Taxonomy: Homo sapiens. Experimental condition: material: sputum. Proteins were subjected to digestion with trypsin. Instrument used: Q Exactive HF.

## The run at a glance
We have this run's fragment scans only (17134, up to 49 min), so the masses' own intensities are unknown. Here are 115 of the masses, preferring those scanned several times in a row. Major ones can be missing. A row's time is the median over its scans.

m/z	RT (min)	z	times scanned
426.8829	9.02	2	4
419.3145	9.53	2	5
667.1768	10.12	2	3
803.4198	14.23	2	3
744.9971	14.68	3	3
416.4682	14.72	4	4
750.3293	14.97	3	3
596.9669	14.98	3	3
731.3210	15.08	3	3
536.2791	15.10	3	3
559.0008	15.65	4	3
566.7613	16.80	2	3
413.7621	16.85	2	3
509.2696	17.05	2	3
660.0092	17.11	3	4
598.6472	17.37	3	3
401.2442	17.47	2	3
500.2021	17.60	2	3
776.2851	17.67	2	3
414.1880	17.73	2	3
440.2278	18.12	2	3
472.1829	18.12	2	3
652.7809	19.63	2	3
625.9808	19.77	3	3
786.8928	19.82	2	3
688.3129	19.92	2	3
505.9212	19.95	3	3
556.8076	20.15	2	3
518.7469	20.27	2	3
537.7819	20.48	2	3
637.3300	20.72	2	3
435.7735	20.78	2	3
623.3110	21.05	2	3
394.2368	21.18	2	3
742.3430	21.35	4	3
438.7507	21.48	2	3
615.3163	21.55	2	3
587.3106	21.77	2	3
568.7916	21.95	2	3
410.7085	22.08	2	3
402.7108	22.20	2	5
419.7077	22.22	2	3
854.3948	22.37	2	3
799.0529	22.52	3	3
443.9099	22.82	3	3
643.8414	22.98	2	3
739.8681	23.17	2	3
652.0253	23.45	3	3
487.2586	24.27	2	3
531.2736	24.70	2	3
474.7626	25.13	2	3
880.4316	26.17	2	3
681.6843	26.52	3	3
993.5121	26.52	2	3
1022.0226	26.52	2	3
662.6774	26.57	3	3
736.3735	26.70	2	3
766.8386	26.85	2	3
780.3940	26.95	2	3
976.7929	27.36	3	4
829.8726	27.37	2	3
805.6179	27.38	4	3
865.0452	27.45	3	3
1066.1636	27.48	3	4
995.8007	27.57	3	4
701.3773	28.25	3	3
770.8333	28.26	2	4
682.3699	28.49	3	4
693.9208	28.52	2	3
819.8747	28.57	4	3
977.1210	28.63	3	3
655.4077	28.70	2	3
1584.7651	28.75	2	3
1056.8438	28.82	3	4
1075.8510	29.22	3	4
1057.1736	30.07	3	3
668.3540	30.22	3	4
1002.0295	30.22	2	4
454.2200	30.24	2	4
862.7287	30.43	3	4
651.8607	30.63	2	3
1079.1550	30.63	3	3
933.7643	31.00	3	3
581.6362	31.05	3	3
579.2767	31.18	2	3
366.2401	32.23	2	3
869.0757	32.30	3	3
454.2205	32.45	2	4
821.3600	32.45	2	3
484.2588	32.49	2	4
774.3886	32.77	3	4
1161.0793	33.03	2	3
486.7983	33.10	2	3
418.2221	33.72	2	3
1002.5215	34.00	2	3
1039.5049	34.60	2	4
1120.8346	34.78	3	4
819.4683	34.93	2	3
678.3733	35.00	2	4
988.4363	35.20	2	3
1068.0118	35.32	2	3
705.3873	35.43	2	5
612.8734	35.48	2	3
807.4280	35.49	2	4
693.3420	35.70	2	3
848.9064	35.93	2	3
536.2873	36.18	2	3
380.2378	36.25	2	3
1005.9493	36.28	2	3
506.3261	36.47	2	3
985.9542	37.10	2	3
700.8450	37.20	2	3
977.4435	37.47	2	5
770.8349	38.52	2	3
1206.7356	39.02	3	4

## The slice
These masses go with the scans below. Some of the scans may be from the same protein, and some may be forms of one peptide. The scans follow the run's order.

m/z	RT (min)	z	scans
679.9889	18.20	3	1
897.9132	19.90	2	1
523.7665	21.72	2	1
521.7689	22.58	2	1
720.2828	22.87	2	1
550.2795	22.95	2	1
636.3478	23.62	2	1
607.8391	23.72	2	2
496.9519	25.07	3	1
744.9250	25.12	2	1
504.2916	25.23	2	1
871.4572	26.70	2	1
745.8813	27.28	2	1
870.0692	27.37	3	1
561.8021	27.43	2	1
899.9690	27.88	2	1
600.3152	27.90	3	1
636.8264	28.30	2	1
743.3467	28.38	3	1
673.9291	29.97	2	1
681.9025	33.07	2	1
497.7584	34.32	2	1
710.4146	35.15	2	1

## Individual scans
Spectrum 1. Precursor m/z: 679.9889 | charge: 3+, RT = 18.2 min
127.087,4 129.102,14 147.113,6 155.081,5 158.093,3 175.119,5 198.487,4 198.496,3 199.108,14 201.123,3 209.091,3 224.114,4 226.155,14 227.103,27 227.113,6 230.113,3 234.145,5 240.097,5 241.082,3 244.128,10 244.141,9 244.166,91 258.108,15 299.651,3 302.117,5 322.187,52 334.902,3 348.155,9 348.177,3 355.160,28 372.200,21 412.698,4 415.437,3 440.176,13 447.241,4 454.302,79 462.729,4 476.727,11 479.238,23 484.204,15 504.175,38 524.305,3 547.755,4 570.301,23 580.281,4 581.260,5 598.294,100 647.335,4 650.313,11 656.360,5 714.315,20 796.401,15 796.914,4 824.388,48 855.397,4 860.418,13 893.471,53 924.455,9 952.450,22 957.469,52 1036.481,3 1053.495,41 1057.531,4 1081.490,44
Annotation: 127.09 PG-CO internal, 129.10 y1-H2O+, 147.11 y1+, 155.08 PG internal, 199.11 PE-CO internal, 209.09 PE-H2O internal, 226.16 y2-H2O+, 227.10 PE internal, 227.11 b2-NH3+, 230.11 EQ-CO internal, 240.10 EQ-H2O internal, 244.14 b2+, 244.17 y2+, 258.11 EQ internal, 299.65 b5++, 302.12 PGM(+15.99) internal, 348.18 b6++, 355.16 QPE internal, 372.20 b3+, 412.70 b7++, 447.24 y9-CH4SO++, 454.30 y4+, 476.73 b8++, 479.24 y9++, 484.20 EPEQ internal, 504.18 PGM(+15.99)SD internal, 570.30 a5+, 580.28 b5-H2O+, 581.26 PEPEQ internal, 598.29 b5+, 656.36 y6+, 824.39 b7+, 860.42 y8+, 893.47 y9-CH4SO+, 924.46 a8+, 952.45 b8+, 957.47 y9+, 1053.50 a9+, 1081.49 b9+
Peptide candidates: {"SRQPEPEQEPGM(+15.99)SDPLPK": 0.98}

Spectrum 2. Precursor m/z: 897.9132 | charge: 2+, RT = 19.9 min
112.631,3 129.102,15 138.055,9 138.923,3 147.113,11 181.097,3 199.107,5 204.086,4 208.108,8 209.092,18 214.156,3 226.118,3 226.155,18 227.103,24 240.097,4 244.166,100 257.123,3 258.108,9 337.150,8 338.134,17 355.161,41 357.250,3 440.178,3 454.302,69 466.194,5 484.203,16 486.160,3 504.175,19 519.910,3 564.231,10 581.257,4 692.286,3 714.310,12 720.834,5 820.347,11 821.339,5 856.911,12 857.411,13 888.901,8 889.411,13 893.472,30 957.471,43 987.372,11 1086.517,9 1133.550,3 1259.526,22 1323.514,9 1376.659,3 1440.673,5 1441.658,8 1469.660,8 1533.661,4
Against scan 1, the neutral mass is about 243.13 Da lighter. Recurring here: that scan's y1+, y2+, y4+ and y9+. Shifted by that mass: scan 1's b5+ to 355.16 (b3+ here), b7+ to 581.26 (b5+ here).
Annotation: 129.10 y1-H2O+, 147.11 y1+, 199.11 PE-CO internal, 208.11 b2-H2O+, 209.09 b2-NH3+, 226.12 b2+, 226.16 y2-H2O+, 227.10 PE internal, 240.10 EQ-H2O internal, 244.17 y2+, 258.11 EQ internal, 337.15 b3-H2O+, 338.13 b3-NH3+, 355.16 b3+, 357.25 y3+, 454.30 y4+, 484.20 EPEQ internal, 504.18 PGM(+15.99)SD internal, 564.23 b5-NH3+, 581.26 b5+, 692.29 b6-NH3+, 720.83 y13++, 820.35 b7-H2O+, 821.34 b7-NH3+, 888.90 precursor-H2O++, 893.47 y9-CH4SO+, 957.47 y9+, 1086.52 y10+, 1323.51 b12-H2O+, 1440.67 y13+, 1533.66 b14-H2O+
Peptide candidates: {"QPEPEQEPGM(+15.99)SDPLPK": 0.75, "QPEPEQEP(+15.99)GMSDPLPK": 0.20}

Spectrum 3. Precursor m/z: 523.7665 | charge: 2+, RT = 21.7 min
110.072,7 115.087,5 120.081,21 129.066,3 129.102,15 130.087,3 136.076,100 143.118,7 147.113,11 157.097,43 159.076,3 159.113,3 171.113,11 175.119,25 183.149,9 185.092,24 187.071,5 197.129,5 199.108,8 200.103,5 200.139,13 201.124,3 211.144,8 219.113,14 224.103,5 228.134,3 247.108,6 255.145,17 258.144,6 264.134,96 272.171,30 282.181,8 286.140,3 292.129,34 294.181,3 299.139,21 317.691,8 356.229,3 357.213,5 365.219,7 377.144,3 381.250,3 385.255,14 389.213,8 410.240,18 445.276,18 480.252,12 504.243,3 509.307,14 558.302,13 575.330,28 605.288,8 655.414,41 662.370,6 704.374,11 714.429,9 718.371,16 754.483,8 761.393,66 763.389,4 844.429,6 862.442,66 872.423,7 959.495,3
Annotation: 157.10 a2+, 175.12 y1+, 185.09 b2+, 255.15 y2-NH3+, 258.14 a3+, 272.17 y2+, 286.14 b3+, 377.14 GEW(+3.99) internal, 385.26 y3+, 480.25 y8++, 558.30 y4-NH3+, 575.33 y4+, 704.37 y5+, 761.39 y6+, 844.43 y7-H2O+, 862.44 y7+, 872.42 b8+, 959.50 y8+
Peptide candidates: {"SPTGEW(+3.99)LPR": 0.90}

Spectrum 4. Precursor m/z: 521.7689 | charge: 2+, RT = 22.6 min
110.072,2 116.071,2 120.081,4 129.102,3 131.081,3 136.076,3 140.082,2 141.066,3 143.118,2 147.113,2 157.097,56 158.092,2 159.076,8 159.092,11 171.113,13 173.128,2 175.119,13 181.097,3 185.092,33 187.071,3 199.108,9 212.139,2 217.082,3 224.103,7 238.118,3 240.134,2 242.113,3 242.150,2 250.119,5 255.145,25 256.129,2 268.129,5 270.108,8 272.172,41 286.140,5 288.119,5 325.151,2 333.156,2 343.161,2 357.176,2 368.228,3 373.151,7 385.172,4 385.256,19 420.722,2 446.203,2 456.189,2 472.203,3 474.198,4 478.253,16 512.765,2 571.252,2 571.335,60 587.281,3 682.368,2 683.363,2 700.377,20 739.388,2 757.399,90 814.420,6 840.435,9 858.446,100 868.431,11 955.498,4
Relative to scan 3, this peptide measures about 4.00 Da lighter. The peaks in common include that scan's b2+, b3+, y1+, y2+ and y3+. Shifted by that mass: that scan's y4+ to 571.34, y5+ to 700.38, y6+ to 757.40, y7+ to 858.45, y8+ to 955.50.
Annotation: 131.08 TG-CO internal, 141.07 TG-H2O internal, 157.10 a2+, 158.09 y1-NH3+, 159.08 TG internal, 159.09 immonium W, 171.11 PT-CO internal, 175.12 y1+, 181.10 PT-H2O internal, 185.09 b2+, 187.07 GE internal, 199.11 PT internal, 238.12 PTG-H2O internal, 255.15 y2-NH3+, 256.13 PTG internal, 268.13 b3-H2O+, 270.11 TGE-H2O internal, 272.17 y2+, 286.14 b3+, 288.12 TGE internal, 325.15 b4-H2O+, 343.16 b4+, 368.23 y3-NH3+, 373.15 GEW internal, 385.17 PTGE internal, 385.26 y3+, 420.72 y7-H2O++, 472.20 b5+, 474.20 TGEW internal, 478.25 y8++, 512.77 precursor-H2O++, 571.25 PTGEW internal, 571.34 y4+, 682.37 y5-H2O+, 700.38 y5+, 739.39 y6-H2O+, 757.40 y6+, 840.44 y7-H2O+, 858.45 y7+, 955.50 y8+
Peptide candidates: {"SPTGEWLPR": 0.99}

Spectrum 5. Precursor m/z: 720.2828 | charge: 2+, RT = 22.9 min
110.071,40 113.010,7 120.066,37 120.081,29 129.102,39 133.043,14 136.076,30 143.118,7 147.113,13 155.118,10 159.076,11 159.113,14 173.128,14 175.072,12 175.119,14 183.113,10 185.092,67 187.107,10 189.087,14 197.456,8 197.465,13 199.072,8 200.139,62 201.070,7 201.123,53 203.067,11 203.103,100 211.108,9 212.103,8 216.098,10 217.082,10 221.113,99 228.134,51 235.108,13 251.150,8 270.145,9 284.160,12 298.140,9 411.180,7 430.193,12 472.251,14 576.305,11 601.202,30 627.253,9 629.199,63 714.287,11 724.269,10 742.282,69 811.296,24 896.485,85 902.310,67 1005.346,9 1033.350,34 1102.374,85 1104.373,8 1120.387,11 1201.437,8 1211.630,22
Annotation: 110.07 immonium H, 120.07 y1+, 133.04 immonium C(cam), 159.11 SV-CO internal, 173.13 VT-CO internal, 175.07 a2+, 183.11 VT-H2O internal, 187.11 SV internal, 189.09 SE-CO internal, 199.07 SE-H2O internal, 201.12 VT internal, 203.07 b2+, 203.10 y2-H2O+, 217.08 SE internal, 221.11 y2+, 251.15 HL internal, 411.18 C(+57.02)HL internal, 601.20 a5+, 629.20 b5+, 714.29 a6+, 724.27 b6-H2O+, 742.28 b6+, 902.31 b7+, 1033.35 b8+, 1102.37 b9-H2O+, 1120.39 b9+, 1201.44 b10-H2O+
Peptide candidates: {"DSEC(+57.02)HLC(+57.02)MSVTT": 0.99}

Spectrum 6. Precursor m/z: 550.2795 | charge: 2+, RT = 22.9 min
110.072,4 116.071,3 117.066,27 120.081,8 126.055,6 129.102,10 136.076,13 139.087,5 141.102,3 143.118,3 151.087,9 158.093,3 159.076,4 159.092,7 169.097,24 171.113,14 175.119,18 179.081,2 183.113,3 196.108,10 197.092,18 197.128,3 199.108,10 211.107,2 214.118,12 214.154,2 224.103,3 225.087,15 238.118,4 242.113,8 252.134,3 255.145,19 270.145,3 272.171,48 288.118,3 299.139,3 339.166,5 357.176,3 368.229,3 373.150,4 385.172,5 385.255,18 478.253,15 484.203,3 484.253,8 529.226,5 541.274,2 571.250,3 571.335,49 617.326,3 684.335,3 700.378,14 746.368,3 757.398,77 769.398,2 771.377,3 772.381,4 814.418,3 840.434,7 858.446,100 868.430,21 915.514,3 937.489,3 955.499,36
Against scan 4, the neutral mass is about 57.02 Da heavier. The peaks in common include scan 4's y2+, y3+, y4+, y5+, y6+, y7+, y8+ and y8++. Moved by the same mass: that scan's b2+ to 242.11, b5+ to 529.23.
Annotation: 117.07 a1+, 158.09 y1-NH3+, 159.08 TG internal, 159.09 immonium W, 171.11 PT-CO internal, 175.12 y1+, 199.11 PT internal, 214.12 a2+, 224.10 b2-H2O+, 242.11 b2+, 255.15 y2-NH3+, 272.17 y2+, 288.12 TGE internal, 368.23 y3-NH3+, 373.15 GEW internal, 385.17 PTGE internal, 385.26 y3+, 478.25 y8++, 529.23 b5+, 541.27 precursor-H2O++, 571.25 PTGEW internal, 571.34 y4+, 684.34 PTGEWL internal, 700.38 y5+, 757.40 y6+, 840.43 y7-H2O+, 858.45 y7+, 937.49 y8-H2O+, 955.50 y8+
Peptide candidates: {"(+57.02)-SPTGEWLPR": 0.90}

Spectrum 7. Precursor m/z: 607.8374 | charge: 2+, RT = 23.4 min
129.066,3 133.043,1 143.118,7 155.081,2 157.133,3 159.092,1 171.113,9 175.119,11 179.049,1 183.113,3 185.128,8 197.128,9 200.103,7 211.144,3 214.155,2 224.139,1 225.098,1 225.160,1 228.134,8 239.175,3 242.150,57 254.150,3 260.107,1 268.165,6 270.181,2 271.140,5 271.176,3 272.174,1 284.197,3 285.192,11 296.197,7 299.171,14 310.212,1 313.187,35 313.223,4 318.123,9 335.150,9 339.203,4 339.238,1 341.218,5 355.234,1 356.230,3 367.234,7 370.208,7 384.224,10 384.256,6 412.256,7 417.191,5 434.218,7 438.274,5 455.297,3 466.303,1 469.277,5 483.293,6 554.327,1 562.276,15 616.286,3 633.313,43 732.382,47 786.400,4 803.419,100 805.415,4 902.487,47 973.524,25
Annotation: 129.07 b2+, 133.04 immonium C(cam), 143.12 AV-CO internal, 157.13 AL-CO internal, 171.11 AV internal, 175.12 y1+, 185.13 AL internal, 200.10 AQ internal, 214.16 a3+, 224.14 b3-H2O+, 228.13 QV internal, 242.15 b3+, 260.11 VC(+57.02) internal, 270.18 VAV internal, 284.20 LAV internal, 285.19 a4+, 299.17 VAQ internal, 313.19 b4+, 318.12 y2-NH3+, 335.15 y2+, 341.22 AVAV internal, 355.23 ALAV internal, 370.21 AVAQ internal, 412.26 b5+, 417.19 y3-NH3+, 434.22 y3+, 455.30 a6+, 483.29 b6+, 562.28 y4+, 616.29 y5-NH3+, 633.31 y5+, 732.38 y6+, 803.42 y7+, 902.49 y8+, 973.52 y9+
Peptide candidates: {"GALAVAVAQVC(+57.02)R": 0.99}

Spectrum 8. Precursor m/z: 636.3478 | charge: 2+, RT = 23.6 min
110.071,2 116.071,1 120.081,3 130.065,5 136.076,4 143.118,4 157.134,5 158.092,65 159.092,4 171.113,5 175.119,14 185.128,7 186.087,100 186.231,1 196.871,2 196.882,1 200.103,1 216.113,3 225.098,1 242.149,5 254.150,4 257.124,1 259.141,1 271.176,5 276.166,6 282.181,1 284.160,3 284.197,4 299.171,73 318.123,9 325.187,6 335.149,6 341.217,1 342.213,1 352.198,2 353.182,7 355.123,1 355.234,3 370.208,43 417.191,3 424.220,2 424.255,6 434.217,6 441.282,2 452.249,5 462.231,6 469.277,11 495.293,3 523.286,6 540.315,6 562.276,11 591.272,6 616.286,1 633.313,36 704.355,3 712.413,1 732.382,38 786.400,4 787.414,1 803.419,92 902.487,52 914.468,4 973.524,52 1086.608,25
Against scan 7, this peptide measures about 57.02 Da heavier. Shared peaks include scan 7's y2+, y3+, y4+, y5+, y6+, y7+, y8+ and y9+. Moved by the same mass: that scan's b2+ to 186.09, b3+ to 299.17, b4+ to 370.21, b5+ to 469.28, b6+ to 540.32.
Annotation: 143.12 AV-CO internal, 157.13 AL-CO internal, 158.09 a2+, 171.11 AV internal, 175.12 y1+, 185.13 AL internal, 186.09 b2+, 200.10 AQ internal, 242.15 AVA internal, 271.18 a3+, 284.20 LAV internal, 299.17 b3+, 318.12 y2-NH3+, 335.15 y2+, 341.22 AVAV internal, 342.21 a4+, 352.20 b4-H2O+, 355.23 ALAV internal, 370.21 b4+, 417.19 y3-NH3+, 434.22 y3+, 441.28 a5+, 469.28 b5+, 540.32 b6+, 562.28 y4+, 616.29 y5-NH3+, 633.31 y5+, 732.38 y6+, 803.42 y7+, 902.49 y8+, 973.52 y9+, 1086.61 y10+
Peptide candidates: {"(+57.02)-GALAVAVAQVC(+57.02)R": 0.60}

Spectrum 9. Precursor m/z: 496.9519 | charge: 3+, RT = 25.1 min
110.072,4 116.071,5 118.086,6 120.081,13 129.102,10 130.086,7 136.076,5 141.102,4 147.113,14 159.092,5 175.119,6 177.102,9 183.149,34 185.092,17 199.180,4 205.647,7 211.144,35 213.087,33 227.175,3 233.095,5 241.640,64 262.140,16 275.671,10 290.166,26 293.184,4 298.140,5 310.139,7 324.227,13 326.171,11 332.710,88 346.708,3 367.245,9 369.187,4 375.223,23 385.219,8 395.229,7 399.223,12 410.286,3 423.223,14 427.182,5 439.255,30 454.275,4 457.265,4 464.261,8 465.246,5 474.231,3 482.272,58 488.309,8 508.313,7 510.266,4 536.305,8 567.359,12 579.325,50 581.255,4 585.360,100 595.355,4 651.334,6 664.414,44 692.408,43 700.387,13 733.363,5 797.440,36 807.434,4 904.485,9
Annotation: 129.10 y1-H2O+, 130.09 y1-NH3+, 147.11 y1+, 175.12 b3-H2O++, 183.15 a2+, 185.09 DP-CO internal, 199.18 LL-CO internal, 211.14 b2+, 213.09 DP internal, 227.18 LL internal, 241.64 b4++, 262.14 y2+, 290.17 b5++, 293.18 y5++, 310.14 PDP internal, 324.23 PLL internal, 326.17 DPL internal, 346.71 b6++, 367.25 b3+, 369.19 RDP internal, 375.22 y3+, 385.22 LRD internal, 399.22 y7++, 423.22 DPLP internal, 439.26 DPLL internal, 454.28 a4+, 464.26 b4-H2O+, 465.25 b4-NH3+, 482.27 b4+, 488.31 y4+, 536.31 PDPLL internal, 579.33 b5+, 585.36 y5+, 651.33 PDPLLD internal, 664.41 a6+, 692.41 b6+, 700.39 y6+, 797.44 y7+, 904.49 b8+
Peptide candidates: {"PLRDPLPDPLLDK": 0.99}

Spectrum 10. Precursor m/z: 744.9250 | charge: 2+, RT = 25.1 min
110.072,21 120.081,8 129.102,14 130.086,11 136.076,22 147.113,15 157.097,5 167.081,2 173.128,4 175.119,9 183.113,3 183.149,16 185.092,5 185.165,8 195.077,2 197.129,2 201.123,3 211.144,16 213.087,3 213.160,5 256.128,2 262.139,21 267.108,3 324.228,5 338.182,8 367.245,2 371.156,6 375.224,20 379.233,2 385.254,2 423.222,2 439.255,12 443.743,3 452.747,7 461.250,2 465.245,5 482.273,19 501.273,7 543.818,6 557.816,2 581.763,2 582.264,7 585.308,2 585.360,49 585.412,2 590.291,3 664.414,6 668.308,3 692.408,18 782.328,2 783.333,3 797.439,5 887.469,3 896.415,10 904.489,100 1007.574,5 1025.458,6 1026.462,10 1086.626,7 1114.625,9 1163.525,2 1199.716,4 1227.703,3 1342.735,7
Same neutral mass as scan 9, at another charge and at about the same time. Recurring here: scan 9's b4+, b6+, b8+, y1+, y2+, y3+, y5+ and y7+.
Annotation: 129.10 y1-H2O+, 130.09 y1-NH3+, 147.11 y1+, 183.15 a2+, 185.09 DP-CO internal, 211.14 b2+, 213.09 DP internal, 262.14 y2+, 324.23 PLL internal, 367.25 b3+, 375.22 y3+, 423.22 DPLP internal, 439.26 DPLL internal, 443.74 b8-H2O++, 452.75 b8++, 465.25 b4-NH3+, 482.27 b4+, 501.27 b9++, 557.82 b10++, 585.36 y5+, 664.41 a6+, 692.41 b6+, 797.44 y7+, 887.47 b8-NH3+, 904.49 b8+, 1007.57 y9+, 1086.63 a10+, 1114.63 b10+, 1199.72 a11+, 1227.70 b11+, 1342.74 b12+
Peptide candidates: {"PLRDPLPDPLLDK": 0.99}

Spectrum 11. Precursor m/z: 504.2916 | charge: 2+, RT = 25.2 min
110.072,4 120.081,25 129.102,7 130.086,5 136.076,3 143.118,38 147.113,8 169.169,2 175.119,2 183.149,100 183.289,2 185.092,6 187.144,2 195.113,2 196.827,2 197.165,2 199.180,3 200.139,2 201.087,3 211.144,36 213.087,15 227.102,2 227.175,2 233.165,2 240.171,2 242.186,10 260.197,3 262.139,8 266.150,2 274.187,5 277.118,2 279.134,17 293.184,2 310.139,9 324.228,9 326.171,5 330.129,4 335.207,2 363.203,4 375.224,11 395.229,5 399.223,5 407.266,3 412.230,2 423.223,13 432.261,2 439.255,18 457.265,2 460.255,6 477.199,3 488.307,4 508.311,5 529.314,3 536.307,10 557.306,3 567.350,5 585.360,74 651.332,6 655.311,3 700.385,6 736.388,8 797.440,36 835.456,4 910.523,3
Compared with scan 9, the neutral mass is about 481.27 Da lighter. The peaks in common include that scan's y2+, y3+, y4+, y5+, y5++, y6+, y7+ and y7++. Moved by the same mass: scan 9's b8+ to 423.22 (b4+ here).
Annotation: 129.10 y1-H2O+, 130.09 y1-NH3+, 147.11 y1+, 183.15 a2+, 185.09 PD-CO internal, 199.18 LL-CO internal, 211.14 b2+, 213.09 PD internal, 227.18 LL internal, 262.14 y2+, 293.18 y5++, 310.14 PDP internal, 324.23 PLL internal, 326.17 LPD internal, 375.22 y3+, 395.23 a4+, 399.22 y7++, 423.22 b4+, 439.26 DPLL internal, 488.31 y4+, 536.31 PDPLL internal, 567.35 y5-H2O+, 585.36 y5+, 651.33 PDPLLD internal, 700.39 y6+, 797.44 y7+, 910.52 y8+
Peptide candidates: {"PLPDPLLDK": 0.99}

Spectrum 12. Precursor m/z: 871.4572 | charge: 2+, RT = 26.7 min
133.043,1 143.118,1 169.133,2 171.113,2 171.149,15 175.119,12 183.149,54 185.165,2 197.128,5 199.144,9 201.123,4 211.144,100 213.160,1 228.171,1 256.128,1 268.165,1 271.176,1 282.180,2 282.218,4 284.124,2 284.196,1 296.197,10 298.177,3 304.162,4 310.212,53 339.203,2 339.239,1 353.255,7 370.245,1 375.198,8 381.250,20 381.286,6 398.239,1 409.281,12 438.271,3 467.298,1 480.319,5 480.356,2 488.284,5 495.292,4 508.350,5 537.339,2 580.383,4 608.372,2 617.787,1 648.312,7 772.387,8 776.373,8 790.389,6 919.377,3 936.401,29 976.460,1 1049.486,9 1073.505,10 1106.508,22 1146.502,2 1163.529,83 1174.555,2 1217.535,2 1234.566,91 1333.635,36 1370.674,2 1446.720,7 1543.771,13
Annotation: 133.04 immonium C(cam), 143.12 VA-CO internal, 169.13 VP-CO internal, 171.11 VA internal, 171.15 a2+, 175.12 y1+, 183.15 PL-CO internal, 185.17 LV-CO internal, 197.13 VP internal, 199.14 b2+, 211.14 PL internal, 213.16 LV internal, 284.20 LVA internal, 296.20 b3+, 304.16 y2+, 310.21 VPL internal, 375.20 y3+, 381.25 PLVA internal, 381.29 a4+, 409.28 b4+, 438.27 PLVAG internal, 480.36 a5+, 488.28 y4+, 495.29 PLVAGG internal, 508.35 b5+, 617.79 y11++, 648.31 y5+, 772.39 y14++, 776.37 y6+, 919.38 y7-NH3+, 936.40 y7+, 1049.49 y8+, 1106.51 y9+, 1146.50 y10-NH3+, 1163.53 y10+, 1217.54 y11-NH3+, 1234.57 y11+, 1333.64 y12+, 1446.72 y13+, 1543.77 y14+
Peptide candidates: {"VVPLVAGGIC(+57.02)QC(+57.02)LAER": 0.99}

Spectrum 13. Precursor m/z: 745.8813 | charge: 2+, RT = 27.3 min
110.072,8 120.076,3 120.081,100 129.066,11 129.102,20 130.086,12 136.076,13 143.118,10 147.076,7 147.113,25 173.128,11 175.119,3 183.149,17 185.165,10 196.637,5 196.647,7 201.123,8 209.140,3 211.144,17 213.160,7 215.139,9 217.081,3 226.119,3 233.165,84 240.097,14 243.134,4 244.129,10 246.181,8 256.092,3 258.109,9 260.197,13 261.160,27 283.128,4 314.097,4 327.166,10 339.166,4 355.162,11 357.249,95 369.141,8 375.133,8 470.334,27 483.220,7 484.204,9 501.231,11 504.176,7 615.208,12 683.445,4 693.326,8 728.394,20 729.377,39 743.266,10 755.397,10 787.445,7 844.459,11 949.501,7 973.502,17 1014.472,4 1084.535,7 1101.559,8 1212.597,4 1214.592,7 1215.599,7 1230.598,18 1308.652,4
Annotation: 120.08 immonium F, 129.10 y1-H2O+, 130.09 y1-NH3+, 147.11 y1+, 183.15 LP-CO internal, 185.17 VL-CO internal, 211.14 LP internal, 213.16 VL internal, 215.14 LE-CO internal, 233.17 a2+, 240.10 EQ-H2O internal, 243.13 LE internal, 258.11 EQ internal, 260.20 y2+, 261.16 b2+, 357.25 y3+, 375.13 C(+57.02)N(+0.98)V internal, 470.33 y4+, 501.23 b4-NH3+, 504.18 EC(+57.02)N(+0.98)V internal, 844.46 y7+, 973.50 y8+, 1084.54 y9-NH3+, 1101.56 y9+, 1212.60 y10-H2O+, 1230.60 y10+
Peptide candidates: {"FLEQEC(+57.02)N(+0.98)VLPLK": 0.95}

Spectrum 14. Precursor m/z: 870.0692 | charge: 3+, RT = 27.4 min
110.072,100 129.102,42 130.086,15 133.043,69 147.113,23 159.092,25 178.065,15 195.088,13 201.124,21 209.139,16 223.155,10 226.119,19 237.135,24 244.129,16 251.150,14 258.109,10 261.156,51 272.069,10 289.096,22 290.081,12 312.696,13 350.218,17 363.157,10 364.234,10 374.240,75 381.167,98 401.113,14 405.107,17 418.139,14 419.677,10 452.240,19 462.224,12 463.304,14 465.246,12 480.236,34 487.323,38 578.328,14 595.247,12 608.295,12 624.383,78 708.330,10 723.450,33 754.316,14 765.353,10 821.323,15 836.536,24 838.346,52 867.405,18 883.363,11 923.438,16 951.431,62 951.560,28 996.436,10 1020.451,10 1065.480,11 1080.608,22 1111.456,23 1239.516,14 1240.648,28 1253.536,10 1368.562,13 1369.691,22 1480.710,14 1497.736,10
Annotation: 110.07 immonium H, 129.10 y1-H2O+, 130.09 y1-NH3+, 133.04 immonium C(cam), 147.11 y1+, 159.09 immonium W, 195.09 GH internal, 209.14 HV-CO internal, 223.16 HI-CO internal, 237.14 HV internal, 244.13 y2-NH3+, 251.15 HI internal, 258.11 QE internal, 261.16 y2+, 272.07 EC(+57.02)-H2O internal, 289.10 C(+57.02)Q internal, 290.08 EC(+57.02) internal, 312.70 y5++, 350.22 IVH internal, 363.16 b3-H2O+, 364.23 HIL internal, 374.24 y3+, 381.17 b3+, 405.11 C(+57.02)ED internal, 418.14 C(+57.02)QE internal, 419.68 b8++, 452.24 a4+, 462.22 b4-H2O+, 463.30 IVHI internal, 465.25 DIVH internal, 480.24 b4+, 487.32 y4+, 608.30 b6+, 624.38 y5+, 723.45 y6+, 836.54 y7+, 838.35 b8+, 923.44 a9+, 951.43 b9+, 951.56 y8+, 1080.61 y9+, 1111.46 b10+, 1239.52 b11+, 1368.56 b12+, 1480.71 y12-NH3+, 1497.74 y12+
Peptide candidates: {"WGHVGADDLC(+57.02)QEC(+57.02)EDIVHILNK": 0.99}

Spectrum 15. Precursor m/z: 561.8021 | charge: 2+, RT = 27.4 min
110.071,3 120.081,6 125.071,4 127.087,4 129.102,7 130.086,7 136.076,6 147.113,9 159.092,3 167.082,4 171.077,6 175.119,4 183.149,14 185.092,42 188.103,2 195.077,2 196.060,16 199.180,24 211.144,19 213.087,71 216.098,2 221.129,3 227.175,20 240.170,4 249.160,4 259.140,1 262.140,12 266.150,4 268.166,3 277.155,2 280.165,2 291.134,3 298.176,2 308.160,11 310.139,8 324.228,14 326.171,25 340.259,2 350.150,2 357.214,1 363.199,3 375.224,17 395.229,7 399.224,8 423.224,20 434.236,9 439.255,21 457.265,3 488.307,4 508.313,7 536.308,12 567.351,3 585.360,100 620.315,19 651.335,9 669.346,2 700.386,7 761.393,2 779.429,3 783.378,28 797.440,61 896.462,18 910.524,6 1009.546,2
Compared with scan 11, the neutral mass is about 115.02 Da heavier. Recurring here: that scan's y2+, y3+, y4+, y5+, y6+, y7+, y7++ and y8+. Shifted by that mass: scan 11's b2+ to 326.17 (b3+ here).
Annotation: 129.10 y1-H2O+, 130.09 y1-NH3+, 147.11 y1+, 183.15 PL-CO internal, 185.09 a2+, 195.08 b2-H2O+, 211.14 PL internal, 213.09 b2+, 262.14 y2+, 298.18 a3+, 308.16 b3-H2O+, 310.14 PDP internal, 324.23 PLL internal, 326.17 b3+, 357.21 y3-H2O+, 375.22 y3+, 395.23 a4+, 399.22 y7++, 423.22 b4+, 439.26 DPLL internal, 488.31 y4+, 536.31 PDPLL internal, 567.35 y5-H2O+, 585.36 y5+, 651.34 PDPLLD internal, 700.39 y6+, 779.43 y7-H2O+, 797.44 y7+, 910.52 y8+
Peptide candidates: {"DPLPDPLLDK": 0.90}
Another precursor seems to contribute: LLIYWASTR/2 at m/z 561.82, with 175.12 y1+, 227.18 b2+, 340.26 b3+, 363.20 y3+, 434.24 y4+, 620.32 y5+, 783.38 y6+, 896.46 y7+, 1009.55 y8+

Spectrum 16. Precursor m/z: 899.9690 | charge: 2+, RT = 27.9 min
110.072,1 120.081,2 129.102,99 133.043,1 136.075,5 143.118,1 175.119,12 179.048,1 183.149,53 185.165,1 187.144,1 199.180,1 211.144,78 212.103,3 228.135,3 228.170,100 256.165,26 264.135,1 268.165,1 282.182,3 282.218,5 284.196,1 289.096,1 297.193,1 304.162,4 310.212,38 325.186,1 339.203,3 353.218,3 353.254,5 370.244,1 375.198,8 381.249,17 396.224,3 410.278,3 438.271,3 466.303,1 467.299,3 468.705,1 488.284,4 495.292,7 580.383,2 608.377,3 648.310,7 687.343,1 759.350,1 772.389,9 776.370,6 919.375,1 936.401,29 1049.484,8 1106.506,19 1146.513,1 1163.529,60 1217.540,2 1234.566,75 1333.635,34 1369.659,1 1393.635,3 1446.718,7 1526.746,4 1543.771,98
Relative to scan 12, the neutral mass is about 57.02 Da heavier. The peaks in common include scan 12's y8+, y9+, y10+, y11+, y12+, y13+, y14+ and y14++. Moved by the same mass: scan 12's b2+ to 256.17, b3+ to 353.22, b4+ to 466.30.
Annotation: 129.10 a1+, 133.04 immonium C(cam), 175.12 y1+, 183.15 PL-CO internal, 211.14 PL internal, 228.14 VAG internal, 228.17 a2+, 256.17 b2+, 284.20 LVA internal, 289.10 C(+57.02)Q internal, 304.16 y2+, 310.21 VPL internal, 353.22 b3+, 375.20 y3+, 381.25 PLVA internal, 438.27 PLVAG internal, 466.30 b4+, 488.28 y4+, 495.29 PLVAGG internal, 648.31 y5+, 759.35 y6-NH3+, 772.39 y14++, 776.37 y6+, 919.38 y7-NH3+, 936.40 y7+, 1049.48 y8+, 1106.51 y9+, 1163.53 y10+, 1217.54 y11-NH3+, 1234.57 y11+, 1333.64 y12+, 1446.72 y13+, 1526.75 y14-NH3+, 1543.77 y14+
Peptide candidates: {"(+57.02)-VVPLVAGGIC(+57.02)QC(+57.02)LAER": 0.55}

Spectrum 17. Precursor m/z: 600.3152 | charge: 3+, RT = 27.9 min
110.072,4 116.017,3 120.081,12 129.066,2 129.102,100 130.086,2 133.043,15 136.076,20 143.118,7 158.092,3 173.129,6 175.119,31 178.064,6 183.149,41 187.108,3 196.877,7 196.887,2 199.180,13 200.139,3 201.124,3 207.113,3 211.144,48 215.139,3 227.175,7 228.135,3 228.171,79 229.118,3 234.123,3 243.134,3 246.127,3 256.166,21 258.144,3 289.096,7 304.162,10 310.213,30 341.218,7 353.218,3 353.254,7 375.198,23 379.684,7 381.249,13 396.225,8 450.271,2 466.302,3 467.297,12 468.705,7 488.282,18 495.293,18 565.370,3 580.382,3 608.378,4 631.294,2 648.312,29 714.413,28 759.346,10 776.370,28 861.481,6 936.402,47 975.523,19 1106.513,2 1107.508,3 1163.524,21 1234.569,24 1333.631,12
Compared with scan 12, this peptide measures about 57.02 Da heavier. Shared peaks include that scan's y4+, y5+, y6+, y7+, y9+, y10+, y11+ and y12+. Moved by the same mass: scan 12's b2+ to 256.17, b3+ to 353.22, b4+ to 466.30, b5+ to 565.37.
Annotation: 129.07 AG internal, 129.10 a1+, 133.04 immonium C(cam), 158.09 y1-NH3+, 175.12 y1+, 183.15 PL-CO internal, 211.14 PL internal, 228.14 VAG internal, 228.17 a2+, 256.17 b2+, 289.10 C(+57.02)Q internal, 304.16 y2+, 310.21 VPL internal, 341.22 LVAG internal, 353.22 b3+, 375.20 y3+, 379.68 y6-H2O++, 381.25 PLVA internal, 466.30 b4+, 468.71 y7++, 488.28 y4+, 495.29 PLVAGG internal, 565.37 b5+, 648.31 y5+, 759.35 y6-NH3+, 776.37 y6+, 936.40 y7+, 1106.51 y9+, 1107.51 y9+ isotope, 1163.52 y10+, 1234.57 y11+, 1333.63 y12+
Peptide candidates: {"(+57.02)-VVPLVAGGIC(+57.02)QC(+57.02)LAER": 0.60}

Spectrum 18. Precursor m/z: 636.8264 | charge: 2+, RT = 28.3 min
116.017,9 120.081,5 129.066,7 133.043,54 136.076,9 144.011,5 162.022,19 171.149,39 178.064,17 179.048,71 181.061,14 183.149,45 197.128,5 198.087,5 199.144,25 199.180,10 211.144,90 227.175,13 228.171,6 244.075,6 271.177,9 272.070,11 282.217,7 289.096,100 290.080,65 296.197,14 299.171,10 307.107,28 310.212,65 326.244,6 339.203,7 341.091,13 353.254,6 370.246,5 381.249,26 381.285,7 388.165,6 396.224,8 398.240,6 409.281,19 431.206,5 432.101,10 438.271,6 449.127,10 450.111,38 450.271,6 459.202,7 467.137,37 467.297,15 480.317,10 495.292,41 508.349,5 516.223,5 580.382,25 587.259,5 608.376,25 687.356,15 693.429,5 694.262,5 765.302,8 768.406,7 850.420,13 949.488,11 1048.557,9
Compared with scan 12, the neutral mass is about 469.26 Da lighter. Recurring here: that scan's b2+, b3+, b4+ and b5+. Moved by the same mass: that scan's y5+ to 179.05 (y1+ here), y6+ to 307.11 (y2+ here), y7+ to 467.14 (y3+ here), y10+ to 694.26 (y6+ here), y11+ to 765.30 (y7+ here).
Annotation: 133.04 immonium C(cam), 171.15 a2+, 179.05 y1+, 199.14 b2+, 289.10 y2-H2O+, 290.08 y2-NH3+, 296.20 b3+, 299.17 AGGI internal, 307.11 y2+, 310.21 VPL internal, 381.25 PLVA internal, 381.29 a4+, 388.17 GGIC(+57.02) internal, 409.28 b4+, 438.27 PLVAG internal, 449.13 y3-H2O+, 450.11 y3-NH3+, 459.20 GIC(+57.02)Q internal, 467.14 y3+, 495.29 PLVAGG internal, 508.35 b5+, 693.43 b8+, 694.26 y6+, 765.30 y7+
Peptide candidates: {"VVPLVAGGIC(+57.02)QC(+57.02)": 0.99}

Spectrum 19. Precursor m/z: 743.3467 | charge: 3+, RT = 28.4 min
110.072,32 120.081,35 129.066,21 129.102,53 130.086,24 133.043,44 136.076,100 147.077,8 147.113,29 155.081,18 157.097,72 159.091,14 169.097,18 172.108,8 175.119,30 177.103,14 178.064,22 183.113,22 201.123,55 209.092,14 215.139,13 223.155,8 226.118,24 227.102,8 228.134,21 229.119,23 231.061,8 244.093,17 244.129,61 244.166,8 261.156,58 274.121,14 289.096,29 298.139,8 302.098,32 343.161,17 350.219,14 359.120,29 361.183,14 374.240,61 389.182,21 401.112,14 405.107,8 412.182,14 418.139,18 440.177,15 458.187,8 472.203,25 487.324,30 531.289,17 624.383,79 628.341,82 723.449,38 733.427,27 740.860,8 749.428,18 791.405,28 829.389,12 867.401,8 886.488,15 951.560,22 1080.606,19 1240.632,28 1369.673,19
Relative to scan 14, this peptide measures about 380.17 Da lighter. Shared peaks include that scan's y1+, y2+, y3+, y4+, y5+, y6+, y8+ and y9+. Shifted by that mass: scan 14's b6+ to 228.13 (b3+ here), b8+ to 458.19 (b5+ here).
Annotation: 110.07 immonium H, 129.07 GA internal, 129.10 a2+, 130.09 y1-NH3+, 133.04 immonium C(cam), 147.11 y1+, 157.10 b2+, 201.12 DL-CO internal, 228.13 b3+, 229.12 DL internal, 231.06 DD internal, 244.09 GAD internal, 244.13 y2-NH3+, 244.17 y4++, 261.16 y2+, 274.12 LC(+57.02) internal, 289.10 C(+57.02)Q internal, 302.10 ADD internal, 343.16 b4+, 350.22 IVH internal, 359.12 GADD internal, 374.24 y3+, 405.11 C(+57.02)ED internal, 418.14 C(+57.02)QE internal, 440.18 b5-H2O+, 458.19 b5+, 487.32 y4+, 624.38 y5+, 723.45 y6+, 740.86 y12-NH3++, 829.39 y13++, 951.56 y8+, 1080.61 y9+, 1240.63 y10+, 1369.67 y11+
Peptide candidates: {"VGADDLC(+57.02)QEC(+57.02)EDIVHILNK": 0.99}

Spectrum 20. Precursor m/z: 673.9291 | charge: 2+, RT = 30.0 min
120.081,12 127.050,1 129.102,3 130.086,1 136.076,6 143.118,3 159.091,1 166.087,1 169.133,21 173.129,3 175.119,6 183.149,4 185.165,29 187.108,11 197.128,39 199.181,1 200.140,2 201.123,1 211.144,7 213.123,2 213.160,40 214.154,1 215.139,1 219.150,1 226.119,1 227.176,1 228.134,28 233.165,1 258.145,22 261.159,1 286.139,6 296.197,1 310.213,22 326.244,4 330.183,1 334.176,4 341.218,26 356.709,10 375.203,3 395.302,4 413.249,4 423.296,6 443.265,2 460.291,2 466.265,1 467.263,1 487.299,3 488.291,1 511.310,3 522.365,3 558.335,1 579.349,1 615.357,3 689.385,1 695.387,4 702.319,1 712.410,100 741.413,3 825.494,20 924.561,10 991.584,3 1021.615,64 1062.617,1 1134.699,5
Annotation: 169.13 PV-CO internal, 175.12 y1+, 183.15 LP-CO internal, 185.17 a2+, 197.13 PV internal, 211.14 LP internal, 213.16 b2+, 226.12 PGA internal, 310.21 VLP internal, 326.24 b3+, 356.71 y7++, 395.30 a4+, 413.25 y8++, 423.30 b4+, 467.26 PGALQ internal, 487.30 y4+, 511.31 y10++, 522.37 b5+, 558.34 y5+, 615.36 y6+, 695.39 y7-NH3+, 712.41 y7+, 825.49 y8+, 924.56 y9+, 1021.62 y10+, 1134.70 y11+
Peptide candidates: {"LVLPVLPGALQAR": 0.99}

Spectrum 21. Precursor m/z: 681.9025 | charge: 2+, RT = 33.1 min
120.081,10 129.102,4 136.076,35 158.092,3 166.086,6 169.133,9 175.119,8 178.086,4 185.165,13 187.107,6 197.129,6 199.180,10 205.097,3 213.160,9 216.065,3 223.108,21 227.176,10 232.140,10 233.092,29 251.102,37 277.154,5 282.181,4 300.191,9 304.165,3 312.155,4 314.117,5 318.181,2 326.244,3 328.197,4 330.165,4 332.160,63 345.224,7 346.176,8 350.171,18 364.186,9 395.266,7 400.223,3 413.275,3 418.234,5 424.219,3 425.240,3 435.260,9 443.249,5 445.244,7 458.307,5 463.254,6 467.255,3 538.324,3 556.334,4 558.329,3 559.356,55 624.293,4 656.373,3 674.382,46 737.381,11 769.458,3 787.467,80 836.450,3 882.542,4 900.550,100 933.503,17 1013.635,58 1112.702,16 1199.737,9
Annotation: 136.08 immonium Y, 158.09 y1-NH3+, 175.12 y1+, 185.17 VI-CO internal, 187.11 SV internal, 199.18 IL-CO internal, 213.16 VI internal, 223.11 a2+, 227.18 IL internal, 232.14 y2+, 233.09 b2-H2O+, 251.10 b2+, 282.18 SVI-H2O internal, 300.19 SVI internal, 312.16 LDT-H2O internal, 326.24 VIL internal, 328.20 y3-NH3+, 330.17 LDT internal, 332.16 b3-H2O+, 345.22 y3+, 350.17 b3+, 413.28 SVIL internal, 435.26 a4+, 443.25 LLDT internal, 445.24 b4-H2O+, 458.31 y4+, 463.25 b4+, 558.33 b5-H2O+, 559.36 y5+, 656.37 y6-H2O+, 674.38 y6+, 769.46 y7-H2O+, 787.47 y7+, 882.54 y8-H2O+, 900.55 y8+, 1013.64 y9+, 1112.70 y10+, 1199.74 y11+
Peptide candidates: {"YSVILLDTLLGR": 0.99}

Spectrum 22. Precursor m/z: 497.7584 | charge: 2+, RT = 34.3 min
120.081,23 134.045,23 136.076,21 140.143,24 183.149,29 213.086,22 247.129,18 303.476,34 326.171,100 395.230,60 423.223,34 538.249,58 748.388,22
Against scan 15, this peptide measures about 128.09 Da lighter. The peaks in common include scan 15's b2+, b3+ and b4+. Shifted by that mass: that scan's y3+ to 247.13 (y2+ here).
Annotation: 134.05 y1+, 213.09 b2+, 247.13 y2+, 326.17 b3+, 395.23 a4+, 423.22 b4+, 538.25 b5+, 748.39 b7+
Peptide candidates: {"DPLPDPLLD": 0.99}

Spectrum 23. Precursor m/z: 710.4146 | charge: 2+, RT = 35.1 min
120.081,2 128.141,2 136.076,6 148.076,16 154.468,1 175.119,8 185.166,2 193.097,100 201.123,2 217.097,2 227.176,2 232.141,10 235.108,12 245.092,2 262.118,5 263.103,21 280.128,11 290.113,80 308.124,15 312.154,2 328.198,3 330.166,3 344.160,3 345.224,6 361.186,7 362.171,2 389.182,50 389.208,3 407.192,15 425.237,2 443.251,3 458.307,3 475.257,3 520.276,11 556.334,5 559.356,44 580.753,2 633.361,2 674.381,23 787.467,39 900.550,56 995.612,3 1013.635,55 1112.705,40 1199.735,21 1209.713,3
Relative to scan 21, the neutral mass is about 57.02 Da heavier. Recurring here: that scan's y4+, y5+, y6+, y7+, y8+, y9+, y10+ and y11+. Shifted by that mass: scan 21's b2+ to 308.12, b3+ to 407.19, b4+ to 520.28.
Annotation: 136.08 immonium Y, 175.12 y1+, 193.10 a1+, 227.18 IL internal, 232.14 y2+, 280.13 a2+, 290.11 b2-H2O+, 308.12 b2+, 312.15 LDT-H2O internal, 328.20 y3-NH3+, 330.17 LDT internal, 345.22 y3+, 389.18 b3-H2O+, 407.19 b3+, 443.25 LLDT internal, 458.31 y4+, 520.28 b4+, 559.36 y5+, 633.36 b5+, 674.38 y6+, 787.47 y7+, 900.55 y8+, 1013.64 y9+, 1112.71 y10+, 1199.74 y11+
Peptide candidates: {"(+57.02)-YSVILLDTLLGR": 0.85}

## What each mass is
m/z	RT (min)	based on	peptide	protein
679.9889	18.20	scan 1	SRQPEPEQEPGM(+15.99)SDPLPK	SFTPB
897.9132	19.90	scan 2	QPEPEQEPGM(+15.99)SDPLPK (site uncertain)	SFTPB
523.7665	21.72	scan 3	SPTGEW(+3.99)LPR	SFTPB
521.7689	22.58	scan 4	SPTGEWLPR	SFTPB
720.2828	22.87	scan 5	DSEC(+57.02)HLC(+57.02)MSVTT	SFTPB
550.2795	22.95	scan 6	(+57.02)-SPTGEWLPR	SFTPB
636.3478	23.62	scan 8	(+57.02)-GALAVAVAQVC(+57.02)R (uncertain)	SFTPB, if the peptide is right
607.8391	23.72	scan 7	GALAVAVAQVC(+57.02)R	SFTPB
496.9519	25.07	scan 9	PLRDPLPDPLLDK	SFTPB
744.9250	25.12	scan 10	PLRDPLPDPLLDK	SFTPB
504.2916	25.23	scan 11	PLPDPLLDK	SFTPB
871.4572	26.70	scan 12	VVPLVAGGIC(+57.02)QC(+57.02)LAER	SFTPB
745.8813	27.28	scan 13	FLEQEC(+57.02)N(+0.98)VLPLK	SFTPB
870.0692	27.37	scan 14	WGHVGADDLC(+57.02)QEC(+57.02)EDIVHILNK	SFTPB
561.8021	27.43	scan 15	DPLPDPLLDK	SFTPB
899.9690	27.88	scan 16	(+57.02)-VVPLVAGGIC(+57.02)QC(+57.02)LAER (uncertain)	SFTPB, if the peptide is right
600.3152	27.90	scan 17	(+57.02)-VVPLVAGGIC(+57.02)QC(+57.02)LAER (uncertain)	SFTPB, if the peptide is right
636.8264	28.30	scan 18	VVPLVAGGIC(+57.02)QC(+57.02)	SFTPB
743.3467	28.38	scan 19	VGADDLC(+57.02)QEC(+57.02)EDIVHILNK	SFTPB
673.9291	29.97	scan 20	LVLPVLPGALQAR	SFTPB
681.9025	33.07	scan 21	YSVILLDTLLGR	SFTPB
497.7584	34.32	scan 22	DPLPDPLLD	SFTPB
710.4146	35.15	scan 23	(+57.02)-YSVILLDTLLGR	SFTPB

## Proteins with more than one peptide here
- Scans 1, 2, 3, 4, 5, 6, 7, 9, 10, 11, 12, 13, 14, 15, 18, 19, 20, 21, 22 and 23: 16 peptides of Pulmonary surfactant-associated protein B (SFTPB, P07988). These scans cover residues 60-81, 95-106, 145-188, 225-264 and 287-307 of its 381 residues. Scans 8, 16 and 17 may belong here too.